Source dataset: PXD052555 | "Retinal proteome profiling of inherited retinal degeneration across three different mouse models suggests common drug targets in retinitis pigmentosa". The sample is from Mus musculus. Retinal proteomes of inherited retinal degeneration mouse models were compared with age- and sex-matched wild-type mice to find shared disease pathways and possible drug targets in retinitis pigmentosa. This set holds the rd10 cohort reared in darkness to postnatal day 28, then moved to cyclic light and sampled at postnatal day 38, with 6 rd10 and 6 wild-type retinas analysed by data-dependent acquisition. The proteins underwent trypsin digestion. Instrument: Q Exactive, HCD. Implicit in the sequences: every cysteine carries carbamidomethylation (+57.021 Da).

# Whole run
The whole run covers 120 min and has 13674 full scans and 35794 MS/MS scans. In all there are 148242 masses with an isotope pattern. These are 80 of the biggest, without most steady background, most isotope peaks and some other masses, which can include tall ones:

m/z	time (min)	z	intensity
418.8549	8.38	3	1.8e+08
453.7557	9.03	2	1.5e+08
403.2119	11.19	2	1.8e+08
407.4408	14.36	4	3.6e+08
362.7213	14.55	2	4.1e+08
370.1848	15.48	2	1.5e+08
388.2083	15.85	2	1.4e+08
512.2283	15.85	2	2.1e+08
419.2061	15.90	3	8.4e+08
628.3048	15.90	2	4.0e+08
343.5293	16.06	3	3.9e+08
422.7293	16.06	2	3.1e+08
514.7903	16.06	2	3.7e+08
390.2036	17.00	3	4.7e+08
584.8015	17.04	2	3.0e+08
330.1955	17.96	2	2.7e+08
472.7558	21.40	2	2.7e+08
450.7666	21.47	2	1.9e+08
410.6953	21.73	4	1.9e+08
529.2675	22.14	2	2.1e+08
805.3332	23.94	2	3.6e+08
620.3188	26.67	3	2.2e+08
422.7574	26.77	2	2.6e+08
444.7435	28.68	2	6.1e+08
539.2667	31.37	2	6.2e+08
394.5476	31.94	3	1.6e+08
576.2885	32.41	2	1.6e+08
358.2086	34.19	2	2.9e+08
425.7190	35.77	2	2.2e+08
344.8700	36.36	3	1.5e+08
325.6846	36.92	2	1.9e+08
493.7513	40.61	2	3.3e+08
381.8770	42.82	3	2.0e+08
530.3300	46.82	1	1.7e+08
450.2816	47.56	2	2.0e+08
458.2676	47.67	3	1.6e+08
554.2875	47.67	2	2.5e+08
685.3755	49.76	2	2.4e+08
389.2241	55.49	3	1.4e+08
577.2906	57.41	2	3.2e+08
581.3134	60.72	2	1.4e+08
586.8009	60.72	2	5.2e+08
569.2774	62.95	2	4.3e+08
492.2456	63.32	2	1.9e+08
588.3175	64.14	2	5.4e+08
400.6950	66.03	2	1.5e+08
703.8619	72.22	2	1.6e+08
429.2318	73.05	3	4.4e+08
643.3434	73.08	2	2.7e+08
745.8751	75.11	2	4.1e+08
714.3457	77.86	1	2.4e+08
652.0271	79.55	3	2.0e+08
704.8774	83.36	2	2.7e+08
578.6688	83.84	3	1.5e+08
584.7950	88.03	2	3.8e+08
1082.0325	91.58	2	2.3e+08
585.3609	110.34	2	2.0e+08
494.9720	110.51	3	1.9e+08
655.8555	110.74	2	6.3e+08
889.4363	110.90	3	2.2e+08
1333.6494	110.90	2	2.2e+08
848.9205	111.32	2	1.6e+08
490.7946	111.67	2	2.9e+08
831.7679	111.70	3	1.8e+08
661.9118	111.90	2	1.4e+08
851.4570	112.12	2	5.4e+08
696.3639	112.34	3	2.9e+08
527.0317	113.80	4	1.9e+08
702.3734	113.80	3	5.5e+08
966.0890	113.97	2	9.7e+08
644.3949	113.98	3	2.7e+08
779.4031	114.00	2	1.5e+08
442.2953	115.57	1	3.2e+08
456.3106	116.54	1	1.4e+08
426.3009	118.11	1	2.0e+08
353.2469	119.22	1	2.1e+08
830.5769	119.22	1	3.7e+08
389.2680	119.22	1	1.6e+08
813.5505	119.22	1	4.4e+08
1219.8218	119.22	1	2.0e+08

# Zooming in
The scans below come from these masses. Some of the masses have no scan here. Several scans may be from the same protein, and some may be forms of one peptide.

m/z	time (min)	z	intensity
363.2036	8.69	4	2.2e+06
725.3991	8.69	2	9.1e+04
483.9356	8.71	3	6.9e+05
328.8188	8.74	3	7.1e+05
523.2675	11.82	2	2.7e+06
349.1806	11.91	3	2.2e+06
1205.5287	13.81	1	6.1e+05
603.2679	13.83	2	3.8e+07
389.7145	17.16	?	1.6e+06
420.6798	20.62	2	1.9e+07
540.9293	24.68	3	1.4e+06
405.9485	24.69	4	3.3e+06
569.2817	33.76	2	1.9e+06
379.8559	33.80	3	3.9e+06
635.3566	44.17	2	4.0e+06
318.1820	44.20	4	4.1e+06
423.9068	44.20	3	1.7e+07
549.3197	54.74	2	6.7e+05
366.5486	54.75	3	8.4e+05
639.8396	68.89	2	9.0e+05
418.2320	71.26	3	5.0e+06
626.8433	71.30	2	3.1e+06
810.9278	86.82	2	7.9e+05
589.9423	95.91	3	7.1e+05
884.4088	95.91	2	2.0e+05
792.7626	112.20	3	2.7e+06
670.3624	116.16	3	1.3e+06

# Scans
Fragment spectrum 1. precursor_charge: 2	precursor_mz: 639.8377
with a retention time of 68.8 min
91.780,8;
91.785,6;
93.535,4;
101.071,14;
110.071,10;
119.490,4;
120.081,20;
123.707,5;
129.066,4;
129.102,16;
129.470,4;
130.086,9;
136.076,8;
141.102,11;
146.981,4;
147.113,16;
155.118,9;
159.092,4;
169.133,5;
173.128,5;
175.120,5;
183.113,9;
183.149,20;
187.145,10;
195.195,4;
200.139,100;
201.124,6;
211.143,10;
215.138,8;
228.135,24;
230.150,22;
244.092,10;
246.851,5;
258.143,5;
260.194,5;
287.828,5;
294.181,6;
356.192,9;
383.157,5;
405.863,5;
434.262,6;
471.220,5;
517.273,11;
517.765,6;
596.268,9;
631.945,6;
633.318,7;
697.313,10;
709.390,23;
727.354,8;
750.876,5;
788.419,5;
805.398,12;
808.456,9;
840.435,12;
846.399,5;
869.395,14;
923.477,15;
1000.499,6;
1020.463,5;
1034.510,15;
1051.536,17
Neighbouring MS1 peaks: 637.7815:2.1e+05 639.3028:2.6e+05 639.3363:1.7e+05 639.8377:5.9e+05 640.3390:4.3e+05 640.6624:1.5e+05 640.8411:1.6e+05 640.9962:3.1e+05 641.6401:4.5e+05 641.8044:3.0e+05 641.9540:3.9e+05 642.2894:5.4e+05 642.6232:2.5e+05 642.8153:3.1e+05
Ion assignments: 147.113 (y1 +K), 434.262 (y4 +STV), 709.390 (y7 +GAF), 808.456 (y8 +V), 923.477 (y9 +D), 1051.536 (y10 +Q), 228.135 (b2 +NI), 356.192 (b3 +Q), 471.220 (b4 +D), 129.102 (y1-H2O), 130.086 (y1-NH3), 1034.510 (y10-NH3), 517.273 (y10-H2O 2+), 517.765 (y10-NH3 2+), 200.139 (a2), 129.066 (internal GA), 173.128 (internal TV-CO), 183.113 (internal TV-H2O), 201.124 (internal TV), 244.092 (internal QD), 101.071 (imm Q), 120.081 (imm F)
Peptide: NIQDVGAFSTVK
Match confidence: 99%

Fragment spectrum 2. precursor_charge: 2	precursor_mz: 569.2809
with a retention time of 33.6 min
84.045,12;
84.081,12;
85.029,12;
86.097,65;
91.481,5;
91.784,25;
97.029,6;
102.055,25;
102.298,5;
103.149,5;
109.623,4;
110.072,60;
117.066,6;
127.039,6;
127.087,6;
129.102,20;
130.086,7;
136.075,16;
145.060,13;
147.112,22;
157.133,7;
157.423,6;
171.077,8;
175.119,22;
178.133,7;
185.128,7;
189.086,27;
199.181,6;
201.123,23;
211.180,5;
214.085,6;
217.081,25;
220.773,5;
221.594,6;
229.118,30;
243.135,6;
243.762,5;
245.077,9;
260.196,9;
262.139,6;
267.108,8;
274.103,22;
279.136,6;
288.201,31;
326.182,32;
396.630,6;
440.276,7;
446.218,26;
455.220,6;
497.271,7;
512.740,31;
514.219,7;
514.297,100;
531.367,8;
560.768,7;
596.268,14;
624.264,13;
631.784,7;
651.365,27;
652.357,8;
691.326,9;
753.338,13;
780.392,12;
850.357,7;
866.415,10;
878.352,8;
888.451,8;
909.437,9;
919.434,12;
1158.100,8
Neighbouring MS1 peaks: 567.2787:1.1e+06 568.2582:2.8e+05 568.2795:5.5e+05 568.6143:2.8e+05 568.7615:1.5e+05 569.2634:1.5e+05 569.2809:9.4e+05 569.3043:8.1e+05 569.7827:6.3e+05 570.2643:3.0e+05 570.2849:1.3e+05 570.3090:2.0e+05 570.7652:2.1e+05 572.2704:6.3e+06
Ion assignments: 175.119 (y1 +R), 288.201 (y2 +L), 514.297 (y4 +PE), 651.365 (y5 +H), 326.182 (y5 2+), 780.392 (y6 +E), 909.437 (y7 +E), 455.220 (y7 2+), 512.740 (y8 2+ +D), 229.118 (b2 +LD), 624.264 (b5 +EEH), 850.357 (b7 +PE), 497.271 (y4-NH3), 446.218 (y7-H2O 2+), 201.123 (a2), 596.268 (a5), 560.768 (precursor-NH3 2+), 217.081 (internal DE-CO), 243.135 (internal EL), 245.077 (internal DE), 267.108 (internal EH), 84.045 (imm E-H2O), 86.097 (imm L/I), 102.055 (imm E), 110.072 (imm H)
Peptide: LDEEHPELR
Match confidence: 99%

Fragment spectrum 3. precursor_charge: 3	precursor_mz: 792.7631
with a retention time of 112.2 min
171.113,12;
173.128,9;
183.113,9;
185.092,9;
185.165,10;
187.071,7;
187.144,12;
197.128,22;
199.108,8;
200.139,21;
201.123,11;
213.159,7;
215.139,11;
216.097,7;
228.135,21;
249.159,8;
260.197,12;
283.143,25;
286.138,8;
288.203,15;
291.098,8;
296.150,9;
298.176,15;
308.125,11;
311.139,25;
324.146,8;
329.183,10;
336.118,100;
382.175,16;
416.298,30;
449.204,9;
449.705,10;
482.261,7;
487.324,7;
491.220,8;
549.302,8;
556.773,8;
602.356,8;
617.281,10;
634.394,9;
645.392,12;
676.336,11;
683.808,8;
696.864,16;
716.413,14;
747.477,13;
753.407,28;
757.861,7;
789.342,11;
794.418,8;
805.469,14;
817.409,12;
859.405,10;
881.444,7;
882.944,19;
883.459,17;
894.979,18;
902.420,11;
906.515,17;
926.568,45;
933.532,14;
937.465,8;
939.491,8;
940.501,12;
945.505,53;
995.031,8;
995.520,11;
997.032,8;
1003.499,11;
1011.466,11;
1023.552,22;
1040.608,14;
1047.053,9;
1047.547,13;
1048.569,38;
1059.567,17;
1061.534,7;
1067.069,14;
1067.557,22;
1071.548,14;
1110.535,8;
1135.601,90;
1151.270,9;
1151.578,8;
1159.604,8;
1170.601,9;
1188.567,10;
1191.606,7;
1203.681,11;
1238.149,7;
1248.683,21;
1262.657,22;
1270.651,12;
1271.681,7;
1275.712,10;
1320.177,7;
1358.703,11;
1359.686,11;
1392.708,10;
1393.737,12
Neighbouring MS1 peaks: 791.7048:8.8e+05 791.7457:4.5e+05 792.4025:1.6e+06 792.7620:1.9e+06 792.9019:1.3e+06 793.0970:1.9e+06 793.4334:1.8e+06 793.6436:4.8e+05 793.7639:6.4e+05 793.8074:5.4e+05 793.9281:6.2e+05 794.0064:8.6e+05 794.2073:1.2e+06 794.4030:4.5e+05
Ion assignments: 805.469 (y7), 906.515 (y8 +T), 1392.708 (y14), 696.864 (y14 2+), 753.407 (y15 2+ +I), 882.944 (y17 2+ +CV), 939.491 (y18 2+ +L), 1047.053 (y20 2+ +TN), 171.113 (b2 +LG), 1270.651 (b13), 794.418 (y16-NH3 2+), 482.261 (b5-NH3), 1023.552 (b10-H2O), 1047.547 (y20 2+ isotope)
Peptide: LGITNLCVIGGDGSLTGANLFRK
Match confidence: 90%
Likely interfering peptide: DGYISNGELFQVLK (2+), giving 260.197 (y2), 336.118 (b3), 449.204 (b4), 487.324 (y4), 634.394 (y5), 747.477 (y6)

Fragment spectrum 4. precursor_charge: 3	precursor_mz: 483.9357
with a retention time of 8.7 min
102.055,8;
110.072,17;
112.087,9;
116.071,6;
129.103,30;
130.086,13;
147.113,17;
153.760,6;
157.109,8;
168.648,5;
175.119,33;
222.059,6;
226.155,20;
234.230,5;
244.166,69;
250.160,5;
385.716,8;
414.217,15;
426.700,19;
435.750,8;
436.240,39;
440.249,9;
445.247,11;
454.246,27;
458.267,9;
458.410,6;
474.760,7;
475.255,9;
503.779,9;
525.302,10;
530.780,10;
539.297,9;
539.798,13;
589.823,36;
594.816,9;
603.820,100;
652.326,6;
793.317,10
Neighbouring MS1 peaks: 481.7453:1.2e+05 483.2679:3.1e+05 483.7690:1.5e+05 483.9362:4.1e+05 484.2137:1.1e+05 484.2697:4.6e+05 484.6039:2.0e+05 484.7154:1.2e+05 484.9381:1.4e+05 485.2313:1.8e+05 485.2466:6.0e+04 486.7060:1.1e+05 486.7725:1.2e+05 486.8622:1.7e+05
Ion assignments: 147.113 (y1 +K), 244.166 (y2 +P), 385.716 (b6 2+), 454.246 (b7 2+ +H), 503.779 (b8 2+ +V), 539.297 (b9 2+ +A), 603.820 (b10 2+ +E), 129.103 (y1-H2O), 130.086 (y1-NH3), 226.155 (y2-H2O), 525.302 (y5-H2O), 530.780 (b9-NH3 2+), 594.816 (b10-H2O 2+), 102.055 (imm E), 110.072 (imm H), 112.087 (imm R-NH3)
Peptide: QVRRTEHVAEPK
Match confidence: 99%

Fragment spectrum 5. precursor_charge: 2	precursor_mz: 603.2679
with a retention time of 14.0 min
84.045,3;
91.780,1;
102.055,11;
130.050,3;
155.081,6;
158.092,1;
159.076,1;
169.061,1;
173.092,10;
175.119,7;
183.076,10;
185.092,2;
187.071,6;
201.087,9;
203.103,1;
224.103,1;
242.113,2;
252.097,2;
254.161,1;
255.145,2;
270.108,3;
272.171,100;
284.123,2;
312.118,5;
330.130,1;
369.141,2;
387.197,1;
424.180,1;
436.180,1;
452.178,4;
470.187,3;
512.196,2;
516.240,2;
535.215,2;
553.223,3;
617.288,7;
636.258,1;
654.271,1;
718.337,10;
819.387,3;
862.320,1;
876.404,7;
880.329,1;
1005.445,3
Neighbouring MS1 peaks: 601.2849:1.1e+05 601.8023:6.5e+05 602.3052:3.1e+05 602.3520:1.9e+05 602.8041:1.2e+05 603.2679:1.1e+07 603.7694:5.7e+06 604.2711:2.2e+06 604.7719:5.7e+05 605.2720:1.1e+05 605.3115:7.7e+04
Ion assignments: 175.119 (y1 +R), 272.171 (y2 +P), 387.197 (y3 +D), 516.240 (y4 +E), 617.288 (y5 +T), 718.337 (y6 +T), 819.387 (y7 +T), 876.404 (y8 +G), 1005.445 (y9 +E), 201.087 (b2 +EA), 330.130 (b3 +E), 158.092 (y1-NH3), 254.161 (y2-H2O), 255.145 (y2-NH3), 183.076 (b2-H2O), 312.118 (b3-H2O), 369.141 (b4-H2O), 470.187 (b5-H2O), 102.055 (a1), 173.092 (a2), 159.076 (internal GT), 169.061 (internal EG-H2O), 185.092 (internal TT-H2O), 187.071 (internal EG), 203.103 (internal TT), 84.045 (imm E-H2O)
Peptide: EAEGTTTEDPR
Match confidence: 99%

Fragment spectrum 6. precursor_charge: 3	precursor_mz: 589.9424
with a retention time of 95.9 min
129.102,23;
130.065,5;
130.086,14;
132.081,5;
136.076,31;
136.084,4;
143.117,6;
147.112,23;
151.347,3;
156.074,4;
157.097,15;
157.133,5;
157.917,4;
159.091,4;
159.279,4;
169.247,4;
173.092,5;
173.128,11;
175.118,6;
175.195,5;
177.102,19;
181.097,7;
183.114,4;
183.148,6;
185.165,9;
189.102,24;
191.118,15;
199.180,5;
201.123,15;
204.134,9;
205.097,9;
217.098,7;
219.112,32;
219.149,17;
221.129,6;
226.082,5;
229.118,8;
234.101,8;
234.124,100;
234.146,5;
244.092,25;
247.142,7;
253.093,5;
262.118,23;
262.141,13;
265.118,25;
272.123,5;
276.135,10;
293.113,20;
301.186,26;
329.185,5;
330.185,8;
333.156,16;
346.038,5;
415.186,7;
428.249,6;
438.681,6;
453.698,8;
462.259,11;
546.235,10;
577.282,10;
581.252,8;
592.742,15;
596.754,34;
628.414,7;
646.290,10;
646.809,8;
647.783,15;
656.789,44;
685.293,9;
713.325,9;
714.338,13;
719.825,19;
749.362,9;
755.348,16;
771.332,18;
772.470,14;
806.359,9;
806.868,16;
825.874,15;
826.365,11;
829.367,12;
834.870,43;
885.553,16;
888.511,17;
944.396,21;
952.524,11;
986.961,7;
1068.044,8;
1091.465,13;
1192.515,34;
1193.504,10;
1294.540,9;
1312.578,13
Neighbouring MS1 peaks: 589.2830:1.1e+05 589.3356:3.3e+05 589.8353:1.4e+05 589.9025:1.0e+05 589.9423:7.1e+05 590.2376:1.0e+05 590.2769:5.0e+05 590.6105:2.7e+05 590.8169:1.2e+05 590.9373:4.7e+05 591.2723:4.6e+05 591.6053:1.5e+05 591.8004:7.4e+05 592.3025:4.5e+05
Ion assignments: 147.112 (y1 +K), 204.134 (y2 +G), 301.186 (y3 +P), 1312.578 (y12), 656.789 (y12 2+), 713.325 (y13 2+ +I), 806.359 (y15 2+ +DA), 834.870 (y16 2+ +G), 157.097 (b2 +VG), 272.123 (b3 +D), 130.086 (y1-NH3), 647.783 (y12-H2O 2+), 825.874 (y16-H2O 2+), 826.365 (y16-NH3 2+), 129.102 (a2), 244.092 (internal GDA)
Peptide: VGDAIPSVEVFEGEPGK + a calcium ion in place of two protons (+37.947 Da) (site open)
Match confidence: 90%

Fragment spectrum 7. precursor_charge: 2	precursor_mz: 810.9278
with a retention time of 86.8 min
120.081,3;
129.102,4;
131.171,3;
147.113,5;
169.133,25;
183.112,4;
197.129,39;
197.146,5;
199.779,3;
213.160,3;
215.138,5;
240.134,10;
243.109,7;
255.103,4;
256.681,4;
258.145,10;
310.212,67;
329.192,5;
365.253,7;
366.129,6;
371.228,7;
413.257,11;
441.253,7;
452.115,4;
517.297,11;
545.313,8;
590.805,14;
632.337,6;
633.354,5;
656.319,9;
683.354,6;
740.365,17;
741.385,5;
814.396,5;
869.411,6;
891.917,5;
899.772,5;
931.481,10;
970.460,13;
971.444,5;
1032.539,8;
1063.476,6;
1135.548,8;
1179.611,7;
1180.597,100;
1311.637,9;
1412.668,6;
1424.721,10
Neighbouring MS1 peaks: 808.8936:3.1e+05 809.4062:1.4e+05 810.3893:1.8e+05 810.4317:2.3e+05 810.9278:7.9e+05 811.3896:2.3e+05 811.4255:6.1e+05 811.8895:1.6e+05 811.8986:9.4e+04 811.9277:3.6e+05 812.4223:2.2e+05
Ion assignments: 329.192 (y3 +GPR), 683.354 (y7), 740.365 (y8 +G), 869.411 (y9 +E), 970.460 (y10 +T), 1180.597 (y12 +PL), 590.805 (y12 2+), 1311.637 (y13 +M), 656.319 (y13 2+), 1424.721 (y14 +L), 197.129 (b2 +PV), 310.212 (b3 +L), 441.253 (b4 +M), 169.133 (a2), 413.257 (a4), 213.160 (internal VL), 215.138 (internal LT)
Peptide: PVLMPLTEGPGAEGPR
Match confidence: 99%

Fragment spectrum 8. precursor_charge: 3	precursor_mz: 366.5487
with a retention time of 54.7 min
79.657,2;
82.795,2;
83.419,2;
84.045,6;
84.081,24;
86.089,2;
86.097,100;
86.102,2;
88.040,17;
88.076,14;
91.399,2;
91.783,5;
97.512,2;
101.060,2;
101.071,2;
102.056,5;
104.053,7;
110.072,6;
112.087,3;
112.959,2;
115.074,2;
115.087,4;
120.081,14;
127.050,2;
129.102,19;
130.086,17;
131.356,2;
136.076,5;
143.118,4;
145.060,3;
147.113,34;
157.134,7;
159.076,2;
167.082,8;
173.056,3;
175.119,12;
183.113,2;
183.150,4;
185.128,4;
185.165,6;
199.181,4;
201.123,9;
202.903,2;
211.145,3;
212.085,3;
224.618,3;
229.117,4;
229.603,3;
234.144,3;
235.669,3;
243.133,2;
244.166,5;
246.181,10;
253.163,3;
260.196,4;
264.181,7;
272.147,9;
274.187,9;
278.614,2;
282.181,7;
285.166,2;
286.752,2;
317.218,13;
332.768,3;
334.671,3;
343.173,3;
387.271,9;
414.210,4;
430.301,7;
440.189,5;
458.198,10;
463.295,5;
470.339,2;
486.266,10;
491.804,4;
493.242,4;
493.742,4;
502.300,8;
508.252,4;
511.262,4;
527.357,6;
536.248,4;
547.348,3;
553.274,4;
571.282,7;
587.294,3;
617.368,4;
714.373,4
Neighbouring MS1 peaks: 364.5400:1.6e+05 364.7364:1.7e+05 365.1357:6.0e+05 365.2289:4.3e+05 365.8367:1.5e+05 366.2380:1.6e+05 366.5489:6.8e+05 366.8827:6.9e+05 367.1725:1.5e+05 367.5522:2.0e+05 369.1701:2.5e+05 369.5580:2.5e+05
Ion assignments: 147.113 (y1 +K), 246.181 (y2 +V), 317.218 (y3 +A), 430.301 (y4 +L), 527.357 (y5 +P), 264.181 (y5 2+), 463.295 (y8 2+ +ERL), 491.804 (y9 2+ +G), 173.056 (b2 +DG), 458.198 (b4 +ER), 229.603 (b4 2+), 571.282 (b5 +L), 334.671 (b6 2+ +P), 129.102 (y1-H2O), 130.086 (y1-NH3), 440.189 (b4-H2O), 553.274 (b5-H2O), 88.040 (a1), 145.060 (a2), 157.134 (internal LA-CO), 183.150 (internal LP-CO), 185.128 (internal LA), 211.145 (internal LP), 282.181 (internal PLA), 343.173 (internal GER), 84.045 (imm E-H2O), 84.081 (imm K-NH3), 86.097 (imm L/I), 102.056 (imm E), 112.087 (imm R-NH3)
Peptide: DGERLPLAVK
Match confidence: 99%

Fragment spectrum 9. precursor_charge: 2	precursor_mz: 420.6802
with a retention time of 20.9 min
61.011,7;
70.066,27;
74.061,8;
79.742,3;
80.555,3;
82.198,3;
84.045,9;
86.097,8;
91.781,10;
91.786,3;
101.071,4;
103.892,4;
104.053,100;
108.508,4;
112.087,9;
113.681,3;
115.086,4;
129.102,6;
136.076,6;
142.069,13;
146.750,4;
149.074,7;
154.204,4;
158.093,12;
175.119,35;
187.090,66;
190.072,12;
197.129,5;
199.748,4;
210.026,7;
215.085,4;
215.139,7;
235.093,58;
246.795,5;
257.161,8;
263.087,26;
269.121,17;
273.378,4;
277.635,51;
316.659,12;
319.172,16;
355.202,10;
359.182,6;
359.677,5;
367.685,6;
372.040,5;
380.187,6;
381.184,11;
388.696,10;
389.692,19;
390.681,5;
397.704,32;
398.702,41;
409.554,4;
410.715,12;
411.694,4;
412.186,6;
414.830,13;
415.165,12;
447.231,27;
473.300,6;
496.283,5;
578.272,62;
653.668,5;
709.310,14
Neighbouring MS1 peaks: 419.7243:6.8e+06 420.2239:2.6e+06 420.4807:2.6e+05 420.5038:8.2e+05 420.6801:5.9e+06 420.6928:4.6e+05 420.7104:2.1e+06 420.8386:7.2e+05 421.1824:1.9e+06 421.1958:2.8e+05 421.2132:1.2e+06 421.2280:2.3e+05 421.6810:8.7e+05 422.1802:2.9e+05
Ion assignments: 175.119 (y1 +R), 319.172 (y3 +SG), 447.231 (y4 +Q), 578.272 (y5 +M), 709.310 (y6 +M), 263.087 (b2 +MM), 158.093 (y1-NH3), 235.093 (a2), 84.045 (imm Q-NH3), 101.071 (imm Q), 104.053 (imm M), 112.087 (imm R-NH3)
Peptide: MMMQSGR
Match confidence: 99%

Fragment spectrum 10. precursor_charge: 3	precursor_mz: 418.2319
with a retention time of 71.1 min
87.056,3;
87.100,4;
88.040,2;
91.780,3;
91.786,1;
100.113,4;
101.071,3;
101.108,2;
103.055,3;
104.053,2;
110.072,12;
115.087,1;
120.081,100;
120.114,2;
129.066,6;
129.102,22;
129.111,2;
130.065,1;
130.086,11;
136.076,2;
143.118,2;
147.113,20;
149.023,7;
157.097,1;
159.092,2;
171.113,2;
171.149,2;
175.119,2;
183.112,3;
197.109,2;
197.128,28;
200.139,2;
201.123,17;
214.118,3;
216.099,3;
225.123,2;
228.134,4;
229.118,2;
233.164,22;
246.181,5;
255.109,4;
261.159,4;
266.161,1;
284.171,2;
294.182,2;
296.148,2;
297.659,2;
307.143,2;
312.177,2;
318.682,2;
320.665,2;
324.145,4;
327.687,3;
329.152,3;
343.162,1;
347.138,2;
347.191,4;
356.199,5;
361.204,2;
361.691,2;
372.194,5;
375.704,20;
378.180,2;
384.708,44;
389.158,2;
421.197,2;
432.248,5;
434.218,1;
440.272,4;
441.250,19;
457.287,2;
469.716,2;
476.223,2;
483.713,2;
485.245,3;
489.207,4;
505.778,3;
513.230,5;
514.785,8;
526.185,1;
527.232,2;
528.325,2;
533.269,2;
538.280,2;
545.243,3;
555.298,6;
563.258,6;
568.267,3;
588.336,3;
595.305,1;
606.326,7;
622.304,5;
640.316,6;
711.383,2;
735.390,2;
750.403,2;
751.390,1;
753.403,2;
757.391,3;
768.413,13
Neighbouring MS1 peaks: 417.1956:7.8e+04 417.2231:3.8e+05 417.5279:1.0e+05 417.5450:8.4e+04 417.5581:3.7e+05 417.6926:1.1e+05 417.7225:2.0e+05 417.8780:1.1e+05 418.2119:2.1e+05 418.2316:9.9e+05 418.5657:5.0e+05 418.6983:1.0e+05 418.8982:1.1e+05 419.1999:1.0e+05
Ion assignments: 147.113 (y1 +K), 284.171 (y2 +H), 440.272 (y3 +R), 555.298 (y4 +D), 327.687 (y5 2+ +V), 711.383 (y6 +G), 356.199 (y6 2+), 768.413 (y7 +G), 384.708 (y7 2+), 441.250 (y8 2+ +L), 514.785 (y9 2+ +F), 225.123 (b2 +(-17.03)-QI), 372.194 (b3 +F), 129.102 (y1-H2O), 130.086 (y1-NH3), 266.161 (y2-H2O), 318.682 (y5-H2O 2+), 347.191 (y6-H2O 2+), 750.403 (y7-H2O), 751.390 (y7-NH3), 375.704 (y7-H2O 2+), 432.248 (y8-H2O 2+), 505.778 (y9-H2O 2+), 197.128 (a2), 143.118 (internal LG-CO), 157.097 (internal GV), 171.113 (internal LG), 214.118 (internal GGV), 228.134 (internal LGG), 233.164 (internal IF-CO), 261.159 (internal IF), 88.040 (imm D), 101.071 (imm Q), 101.108 (imm K), 110.072 (imm H), 120.081 (imm F)
Peptide: (-17.03)-QIFLGGVDRHK
Match confidence: 99%
Likely interfering peptide: HWPFM(+15.99)VVNDAGRPK (4+), giving 324.145 (b2), 421.197 (b3), 457.287 (y4), 528.325 (y5), 568.267 (b4), 757.391 (y7)

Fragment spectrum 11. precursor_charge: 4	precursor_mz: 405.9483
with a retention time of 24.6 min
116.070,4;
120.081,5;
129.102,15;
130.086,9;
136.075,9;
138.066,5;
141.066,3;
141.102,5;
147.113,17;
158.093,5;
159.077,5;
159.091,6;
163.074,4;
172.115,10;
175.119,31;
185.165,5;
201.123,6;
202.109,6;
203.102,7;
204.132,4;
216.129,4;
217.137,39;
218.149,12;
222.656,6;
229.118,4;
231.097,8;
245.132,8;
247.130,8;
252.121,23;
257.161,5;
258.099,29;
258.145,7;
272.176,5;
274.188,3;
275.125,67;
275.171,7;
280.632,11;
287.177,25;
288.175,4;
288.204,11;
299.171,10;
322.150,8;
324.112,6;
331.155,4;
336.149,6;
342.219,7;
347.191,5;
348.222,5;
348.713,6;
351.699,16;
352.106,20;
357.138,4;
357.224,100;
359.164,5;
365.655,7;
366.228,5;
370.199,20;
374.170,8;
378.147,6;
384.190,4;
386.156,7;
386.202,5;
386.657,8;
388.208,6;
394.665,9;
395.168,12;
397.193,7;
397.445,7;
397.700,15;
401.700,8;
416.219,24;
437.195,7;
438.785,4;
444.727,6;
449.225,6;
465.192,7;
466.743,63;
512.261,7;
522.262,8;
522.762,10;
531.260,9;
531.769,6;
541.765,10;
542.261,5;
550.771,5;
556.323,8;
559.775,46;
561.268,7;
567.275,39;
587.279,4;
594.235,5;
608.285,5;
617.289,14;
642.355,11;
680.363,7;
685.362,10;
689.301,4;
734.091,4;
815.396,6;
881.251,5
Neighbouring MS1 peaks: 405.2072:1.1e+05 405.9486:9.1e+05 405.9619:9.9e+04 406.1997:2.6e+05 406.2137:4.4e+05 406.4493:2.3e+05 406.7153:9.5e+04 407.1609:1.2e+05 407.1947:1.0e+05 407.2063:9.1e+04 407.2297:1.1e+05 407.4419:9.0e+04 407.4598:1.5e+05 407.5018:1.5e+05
Ion assignments: 175.119 (y1 +R), 288.204 (y2 +I), 222.656 (y3 2+ +R), 287.177 (y4 2+ +E), 351.699 (y5 2+ +E), 416.219 (y6 2+ +E), 466.743 (y7 2+ +T), 531.260 (y8 2+ +E), 559.775 (y9 2+ +G), 617.289 (y10 2+ +D), 275.125 (b2 +HH), 138.066 (b2 2+), 388.208 (b3 +L), 252.121 (b4 2+ +D), 280.632 (b5 2+ +G), 689.301 (b6 +E), 158.093 (y1-NH3), 556.323 (y4-NH3), 685.362 (y5-NH3), 522.262 (y8-H2O 2+), 550.771 (y9-H2O 2+), 608.285 (y10-H2O 2+), 370.199 (b3-H2O), 336.149 (b6-H2O 2+), 247.130 (a2), 522.762 (y8-H2O 2+ isotope)
Peptide: HHLDGETEEERIR
Match confidence: 99%

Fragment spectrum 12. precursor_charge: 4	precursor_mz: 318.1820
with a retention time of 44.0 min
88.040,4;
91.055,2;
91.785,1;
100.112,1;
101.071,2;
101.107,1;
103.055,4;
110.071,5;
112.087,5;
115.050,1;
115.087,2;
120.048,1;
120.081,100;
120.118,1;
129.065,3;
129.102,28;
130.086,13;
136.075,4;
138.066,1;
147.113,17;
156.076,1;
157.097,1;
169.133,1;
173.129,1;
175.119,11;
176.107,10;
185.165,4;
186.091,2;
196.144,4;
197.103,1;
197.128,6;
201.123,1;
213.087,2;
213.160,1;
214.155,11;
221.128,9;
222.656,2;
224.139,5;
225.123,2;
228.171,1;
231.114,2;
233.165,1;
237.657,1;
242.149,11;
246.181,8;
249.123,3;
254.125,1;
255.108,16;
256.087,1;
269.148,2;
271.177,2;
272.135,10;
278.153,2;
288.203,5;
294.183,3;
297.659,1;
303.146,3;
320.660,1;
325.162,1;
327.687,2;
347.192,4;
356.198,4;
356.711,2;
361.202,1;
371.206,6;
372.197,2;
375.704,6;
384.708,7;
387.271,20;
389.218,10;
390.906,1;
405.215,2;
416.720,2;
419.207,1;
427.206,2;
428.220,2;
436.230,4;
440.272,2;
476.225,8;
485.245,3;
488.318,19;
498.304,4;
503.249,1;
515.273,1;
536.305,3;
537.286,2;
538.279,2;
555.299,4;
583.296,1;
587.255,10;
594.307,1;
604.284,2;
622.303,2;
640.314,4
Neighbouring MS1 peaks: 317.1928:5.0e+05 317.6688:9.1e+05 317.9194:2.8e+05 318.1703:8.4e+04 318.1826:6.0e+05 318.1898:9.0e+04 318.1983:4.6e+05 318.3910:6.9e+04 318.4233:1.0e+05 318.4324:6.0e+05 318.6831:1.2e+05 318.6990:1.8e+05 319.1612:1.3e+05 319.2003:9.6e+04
Against scan 10, this peptide measures about 17.03 Da heavier. Shared peaks include scan 10's y1, y3, y4, y5 2+, y6 2+ and y7 2+. Moved by the same mass: scan 10's b2 to 242.149, b3 to 389.218.
Ion assignments: 147.113 (y1 +K), 440.272 (y3 +RH), 555.299 (y4 +D), 278.153 (y4 2+), 327.687 (y5 2+ +V), 356.198 (y6 2+ +G), 384.708 (y7 2+ +G), 221.128 (y8 4+ +L), 242.149 (b2 +QI), 389.218 (b3 +F), 129.102 (y1-H2O), 130.086 (y1-NH3), 537.286 (y4-H2O), 269.148 (y4-H2O 2+), 347.192 (y6-H2O 2+), 375.704 (y7-H2O 2+), 224.139 (b2-H2O), 225.123 (b2-NH3), 371.206 (b3-H2O), 101.071 (a1), 214.155 (a2), 115.050 (internal GG), 157.097 (internal GV), 272.135 (internal DR), 88.040 (imm D), 101.107 (imm K), 110.071 (imm H), 112.087 (imm R-NH3), 120.081 (imm F)
Peptide: QIFLGGVDRHK
Match confidence: 99%

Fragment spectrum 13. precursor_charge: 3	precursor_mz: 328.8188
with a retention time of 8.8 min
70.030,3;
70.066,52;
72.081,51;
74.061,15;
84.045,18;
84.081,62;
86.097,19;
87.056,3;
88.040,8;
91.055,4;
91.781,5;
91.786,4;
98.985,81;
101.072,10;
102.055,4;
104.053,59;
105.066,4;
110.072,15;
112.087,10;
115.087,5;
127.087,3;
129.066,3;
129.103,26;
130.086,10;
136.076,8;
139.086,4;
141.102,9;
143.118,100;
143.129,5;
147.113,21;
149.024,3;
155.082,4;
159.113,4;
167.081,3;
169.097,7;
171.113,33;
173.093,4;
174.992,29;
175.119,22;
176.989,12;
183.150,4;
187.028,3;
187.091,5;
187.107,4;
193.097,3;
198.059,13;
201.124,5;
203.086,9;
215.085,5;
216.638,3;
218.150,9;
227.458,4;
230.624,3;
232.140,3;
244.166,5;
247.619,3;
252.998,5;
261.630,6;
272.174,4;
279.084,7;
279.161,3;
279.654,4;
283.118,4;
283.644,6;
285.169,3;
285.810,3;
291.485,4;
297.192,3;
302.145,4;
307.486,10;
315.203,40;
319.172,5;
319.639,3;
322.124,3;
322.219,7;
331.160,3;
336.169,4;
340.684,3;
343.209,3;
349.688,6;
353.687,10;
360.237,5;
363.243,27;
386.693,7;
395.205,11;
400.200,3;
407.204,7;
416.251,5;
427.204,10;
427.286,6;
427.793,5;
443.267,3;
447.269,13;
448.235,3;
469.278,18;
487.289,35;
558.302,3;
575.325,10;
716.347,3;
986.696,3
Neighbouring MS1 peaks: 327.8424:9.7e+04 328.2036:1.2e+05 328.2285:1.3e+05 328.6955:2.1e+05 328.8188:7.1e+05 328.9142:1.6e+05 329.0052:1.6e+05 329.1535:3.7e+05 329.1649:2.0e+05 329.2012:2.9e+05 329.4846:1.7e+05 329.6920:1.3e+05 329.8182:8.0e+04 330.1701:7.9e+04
Ion assignments: 147.113 (y1 +K), 74.061 (y1 2+), 360.237 (y3 +GR), 447.269 (y4 +S), 575.325 (y5 +Q), 353.687 (y6 2+ +M), 427.204 (y7 2+ +M(+15.99)), 279.084 (b2 +MM(+15.99)), 129.103 (y1-H2O), 130.086 (y1-NH3), 343.209 (y3-NH3), 558.302 (y5-NH3), 279.161 (y5-H2O 2+), 279.654 (y5-NH3 2+), 395.205 (y7-CH4SO 2+), 215.085 (b2-CH4SO), 307.486 (precursor-CH4SO 3+), 84.045 (imm Q-NH3), 84.081 (imm K-NH3), 101.072 (imm Q), 104.053 (imm M), 112.087 (imm R-NH3)
Peptide: MM(+15.99)MQSGRK
Match confidence: 80%
Not ruled out: M(+15.99)MMQSGRK (20%)
The site of the modification is ambiguous.

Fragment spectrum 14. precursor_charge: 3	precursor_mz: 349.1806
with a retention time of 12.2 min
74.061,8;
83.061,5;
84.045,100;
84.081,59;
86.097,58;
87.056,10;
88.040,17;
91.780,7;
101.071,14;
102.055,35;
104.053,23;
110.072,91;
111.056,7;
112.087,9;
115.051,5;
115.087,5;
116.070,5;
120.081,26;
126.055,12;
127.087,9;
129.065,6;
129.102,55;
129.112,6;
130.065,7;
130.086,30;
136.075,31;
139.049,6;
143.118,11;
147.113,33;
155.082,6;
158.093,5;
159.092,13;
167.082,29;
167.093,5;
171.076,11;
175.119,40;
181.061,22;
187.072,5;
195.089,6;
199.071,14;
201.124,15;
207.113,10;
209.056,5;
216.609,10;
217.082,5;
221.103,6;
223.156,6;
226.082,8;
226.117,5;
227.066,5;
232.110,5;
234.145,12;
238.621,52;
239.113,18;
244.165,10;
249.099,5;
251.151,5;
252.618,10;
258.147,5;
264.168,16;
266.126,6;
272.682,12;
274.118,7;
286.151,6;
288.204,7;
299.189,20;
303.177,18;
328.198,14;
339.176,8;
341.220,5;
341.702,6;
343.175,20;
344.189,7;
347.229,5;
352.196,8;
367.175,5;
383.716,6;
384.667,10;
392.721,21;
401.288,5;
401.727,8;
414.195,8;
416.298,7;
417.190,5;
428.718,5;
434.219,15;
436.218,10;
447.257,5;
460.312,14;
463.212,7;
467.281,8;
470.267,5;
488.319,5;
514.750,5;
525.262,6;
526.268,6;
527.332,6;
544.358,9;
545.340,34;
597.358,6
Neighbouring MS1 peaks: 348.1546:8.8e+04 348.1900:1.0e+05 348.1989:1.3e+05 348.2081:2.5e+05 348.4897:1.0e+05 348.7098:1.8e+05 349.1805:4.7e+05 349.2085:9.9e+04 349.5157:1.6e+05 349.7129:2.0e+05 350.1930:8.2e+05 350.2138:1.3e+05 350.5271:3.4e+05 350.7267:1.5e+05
Ion assignments: 147.113 (y1 +K), 74.061 (y1 2+), 416.298 (y3 +RL), 544.358 (y4 +Q), 272.682 (y4 2+), 401.727 (y6 2+ +EE), 129.102 (y1-H2O), 130.086 (y1-NH3), 527.332 (y4-NH3), 264.168 (y4-NH3 2+), 328.198 (y5-H2O 2+), 392.721 (y6-H2O 2+), 226.082 (b2-H2O), 227.066 (b2-NH3), 384.667 (b6-H2O 2+), 101.071 (a1), 343.175 (precursor-H2O 3+), 84.045 (imm E-H2O), 84.081 (imm K-NH3), 86.097 (imm L/I), 88.040 (imm D), 102.055 (imm E), 112.087 (imm R-NH3)
Peptide: QDEEQRLK
Match confidence: 85%

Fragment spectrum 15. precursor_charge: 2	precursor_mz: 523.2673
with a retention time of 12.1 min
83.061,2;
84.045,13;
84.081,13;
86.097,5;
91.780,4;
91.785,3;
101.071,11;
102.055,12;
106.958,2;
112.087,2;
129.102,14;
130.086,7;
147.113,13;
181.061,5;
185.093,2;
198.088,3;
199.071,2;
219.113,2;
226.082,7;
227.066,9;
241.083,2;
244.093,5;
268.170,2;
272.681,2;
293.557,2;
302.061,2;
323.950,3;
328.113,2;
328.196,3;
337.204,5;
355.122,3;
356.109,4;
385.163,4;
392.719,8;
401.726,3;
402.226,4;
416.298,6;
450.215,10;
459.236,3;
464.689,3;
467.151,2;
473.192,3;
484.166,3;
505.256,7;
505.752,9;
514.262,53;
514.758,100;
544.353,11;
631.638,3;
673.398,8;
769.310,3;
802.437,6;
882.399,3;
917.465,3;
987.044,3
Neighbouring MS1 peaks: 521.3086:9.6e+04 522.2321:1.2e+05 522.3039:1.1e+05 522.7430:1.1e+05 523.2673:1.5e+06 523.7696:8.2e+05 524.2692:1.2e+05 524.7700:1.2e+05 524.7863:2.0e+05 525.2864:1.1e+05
Same neutral mass as scan 14, in a different charge state and at about the same time. The peaks in common include that scan's y1, y3, y4, y4 2+ and y6 2+.
Ion assignments: 147.113 (y1 +K), 416.298 (y3 +RL), 544.353 (y4 +Q), 272.681 (y4 2+), 673.398 (y5 +E), 337.204 (y5 2+), 802.437 (y6 +E), 401.726 (y6 2+), 917.465 (y7 +D), 459.236 (y7 2+), 244.093 (b2 +QD), 450.215 (b7 2+), 129.102 (y1-H2O), 130.086 (y1-NH3), 328.196 (y5-H2O 2+), 392.719 (y6-H2O 2+), 226.082 (b2-H2O), 227.066 (b2-NH3), 355.122 (b3-H2O), 356.109 (b3-NH3), 484.166 (b4-H2O), 769.310 (b6-NH3), 385.163 (b6-NH3 2+), 882.399 (b7-NH3), 101.071 (a1), 514.262 (precursor-H2O 2+), 514.758 (precursor-NH3 2+), 84.045 (imm E-H2O), 84.081 (imm K-NH3), 86.097 (imm L/I), 102.055 (imm E), 112.087 (imm R-NH3)
Peptide: QDEEQRLK
Match confidence: 99%

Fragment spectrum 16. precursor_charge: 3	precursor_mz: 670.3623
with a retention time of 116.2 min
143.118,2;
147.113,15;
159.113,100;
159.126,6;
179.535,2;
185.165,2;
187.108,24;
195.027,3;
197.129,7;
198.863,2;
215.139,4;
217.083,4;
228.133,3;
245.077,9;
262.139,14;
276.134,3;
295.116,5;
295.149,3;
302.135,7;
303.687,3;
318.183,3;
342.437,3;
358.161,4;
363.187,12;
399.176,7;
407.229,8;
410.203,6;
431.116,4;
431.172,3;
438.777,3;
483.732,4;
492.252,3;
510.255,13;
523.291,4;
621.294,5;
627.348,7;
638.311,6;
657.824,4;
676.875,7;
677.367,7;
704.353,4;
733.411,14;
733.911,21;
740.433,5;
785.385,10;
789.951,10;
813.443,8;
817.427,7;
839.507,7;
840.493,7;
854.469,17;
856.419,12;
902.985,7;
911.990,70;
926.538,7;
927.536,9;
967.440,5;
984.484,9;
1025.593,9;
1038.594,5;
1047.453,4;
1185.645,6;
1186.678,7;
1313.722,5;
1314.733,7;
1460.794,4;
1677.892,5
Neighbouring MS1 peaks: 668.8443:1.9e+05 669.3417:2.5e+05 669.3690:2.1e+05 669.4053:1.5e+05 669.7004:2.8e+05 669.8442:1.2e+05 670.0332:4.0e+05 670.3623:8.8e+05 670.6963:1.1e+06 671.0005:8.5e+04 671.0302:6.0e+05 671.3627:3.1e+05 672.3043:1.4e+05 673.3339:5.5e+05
Ion assignments: 147.113 (y1 +K), 262.139 (y2 +D), 363.187 (y3 +T), 510.255 (y4 +F), 638.311 (y5 +Q), 785.385 (y6 +F), 856.419 (y7 +A), 984.484 (y8 +Q), 676.875 (y11 2+ +RLV), 733.411 (y12 2+ +I), 789.951 (y13 2+ +I), 854.469 (y14 2+ +E), 911.990 (y15 2+ +D), 187.108 (b2 +SV), 302.135 (b3 +D), 431.172 (b4 +E), 813.443 (b7 +IIR), 407.229 (b7 2+), 926.538 (b8 +L), 1025.593 (b9 +V), 492.252 (y4-H2O), 621.294 (y5-NH3), 967.440 (y8-NH3), 483.732 (y8-H2O 2+), 902.985 (y15-H2O 2+), 677.367 (b12-H2O 2+), 159.113 (a2), 217.083 (internal TD), 228.133 (internal VQ), 245.077 (internal DE), 276.134 (internal FQ), 358.161 (internal DEI), 733.911 (y12 2+ isotope), 927.536 (b8 isotope)
Peptide: SVDEIIRLVQAFQFTDK
Match confidence: 99%

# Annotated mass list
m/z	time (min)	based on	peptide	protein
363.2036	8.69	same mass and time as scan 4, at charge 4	QVRRTEHVAEPK	Mgarp
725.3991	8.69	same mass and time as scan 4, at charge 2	QVRRTEHVAEPK	Mgarp
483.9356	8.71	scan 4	QVRRTEHVAEPK	Mgarp
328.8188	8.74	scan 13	MM(+15.99)MQSGRK (site uncertain)	Slc25a4 (or a close relative)
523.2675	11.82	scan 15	QDEEQRLK	Calr
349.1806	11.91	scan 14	QDEEQRLK	Calr
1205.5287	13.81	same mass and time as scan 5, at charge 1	EAEGTTTEDPR	Mgarp
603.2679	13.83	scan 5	EAEGTTTEDPR	Mgarp
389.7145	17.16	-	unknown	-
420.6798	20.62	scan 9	MMMQSGR	Slc25a4 (or a close relative)
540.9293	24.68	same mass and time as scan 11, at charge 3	HHLDGETEEERIR	Gstm1
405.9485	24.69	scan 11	HHLDGETEEERIR	Gstm1
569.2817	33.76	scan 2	LDEEHPELR	Scrn1
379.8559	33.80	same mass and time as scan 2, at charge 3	LDEEHPELR	Scrn1
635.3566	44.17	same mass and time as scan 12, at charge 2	QIFLGGVDRHK	Slc25a4
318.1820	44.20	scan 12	QIFLGGVDRHK	Slc25a4
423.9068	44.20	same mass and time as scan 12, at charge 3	QIFLGGVDRHK	Slc25a4
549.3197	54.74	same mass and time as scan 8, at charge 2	DGERLPLAVK	Copb2
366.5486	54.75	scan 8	DGERLPLAVK	Copb2
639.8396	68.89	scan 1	NIQDVGAFSTVK	Grk1
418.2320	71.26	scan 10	(-17.03)-QIFLGGVDRHK	Slc25a4
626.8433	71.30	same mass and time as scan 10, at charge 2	(-17.03)-QIFLGGVDRHK	Slc25a4
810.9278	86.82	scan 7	PVLMPLTEGPGAEGPR	Trim28
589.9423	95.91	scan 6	VGDAIPSVEVFEGEPGK with a calcium ion in place of two protons (+37.947 Da); the site is not settled	Prdx5
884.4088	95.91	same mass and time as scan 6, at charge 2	VGDAIPSVEVFEGEPGK with a calcium ion in place of two protons (+37.947 Da); the site is not settled	Prdx5
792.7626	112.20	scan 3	LGITNLCVIGGDGSLTGANLFRK	Pfkp
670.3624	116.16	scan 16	SVDEIIRLVQAFQFTDK	Prdx1

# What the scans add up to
- Scans 4 and 5: 2 peptides of Protein MGARP (Mgarp, Q8VI64). These scans cover residues 71-82 and 232-242 of its 283 residues.
- Scans 9, 10, 12 and 13: 3 peptides of ADP/ATP translocase 1 (Slc25a4, P48962). These scans cover residues 97-107 and 238-245 of its 298 residues. 2 of the peptides could also come from a close relative.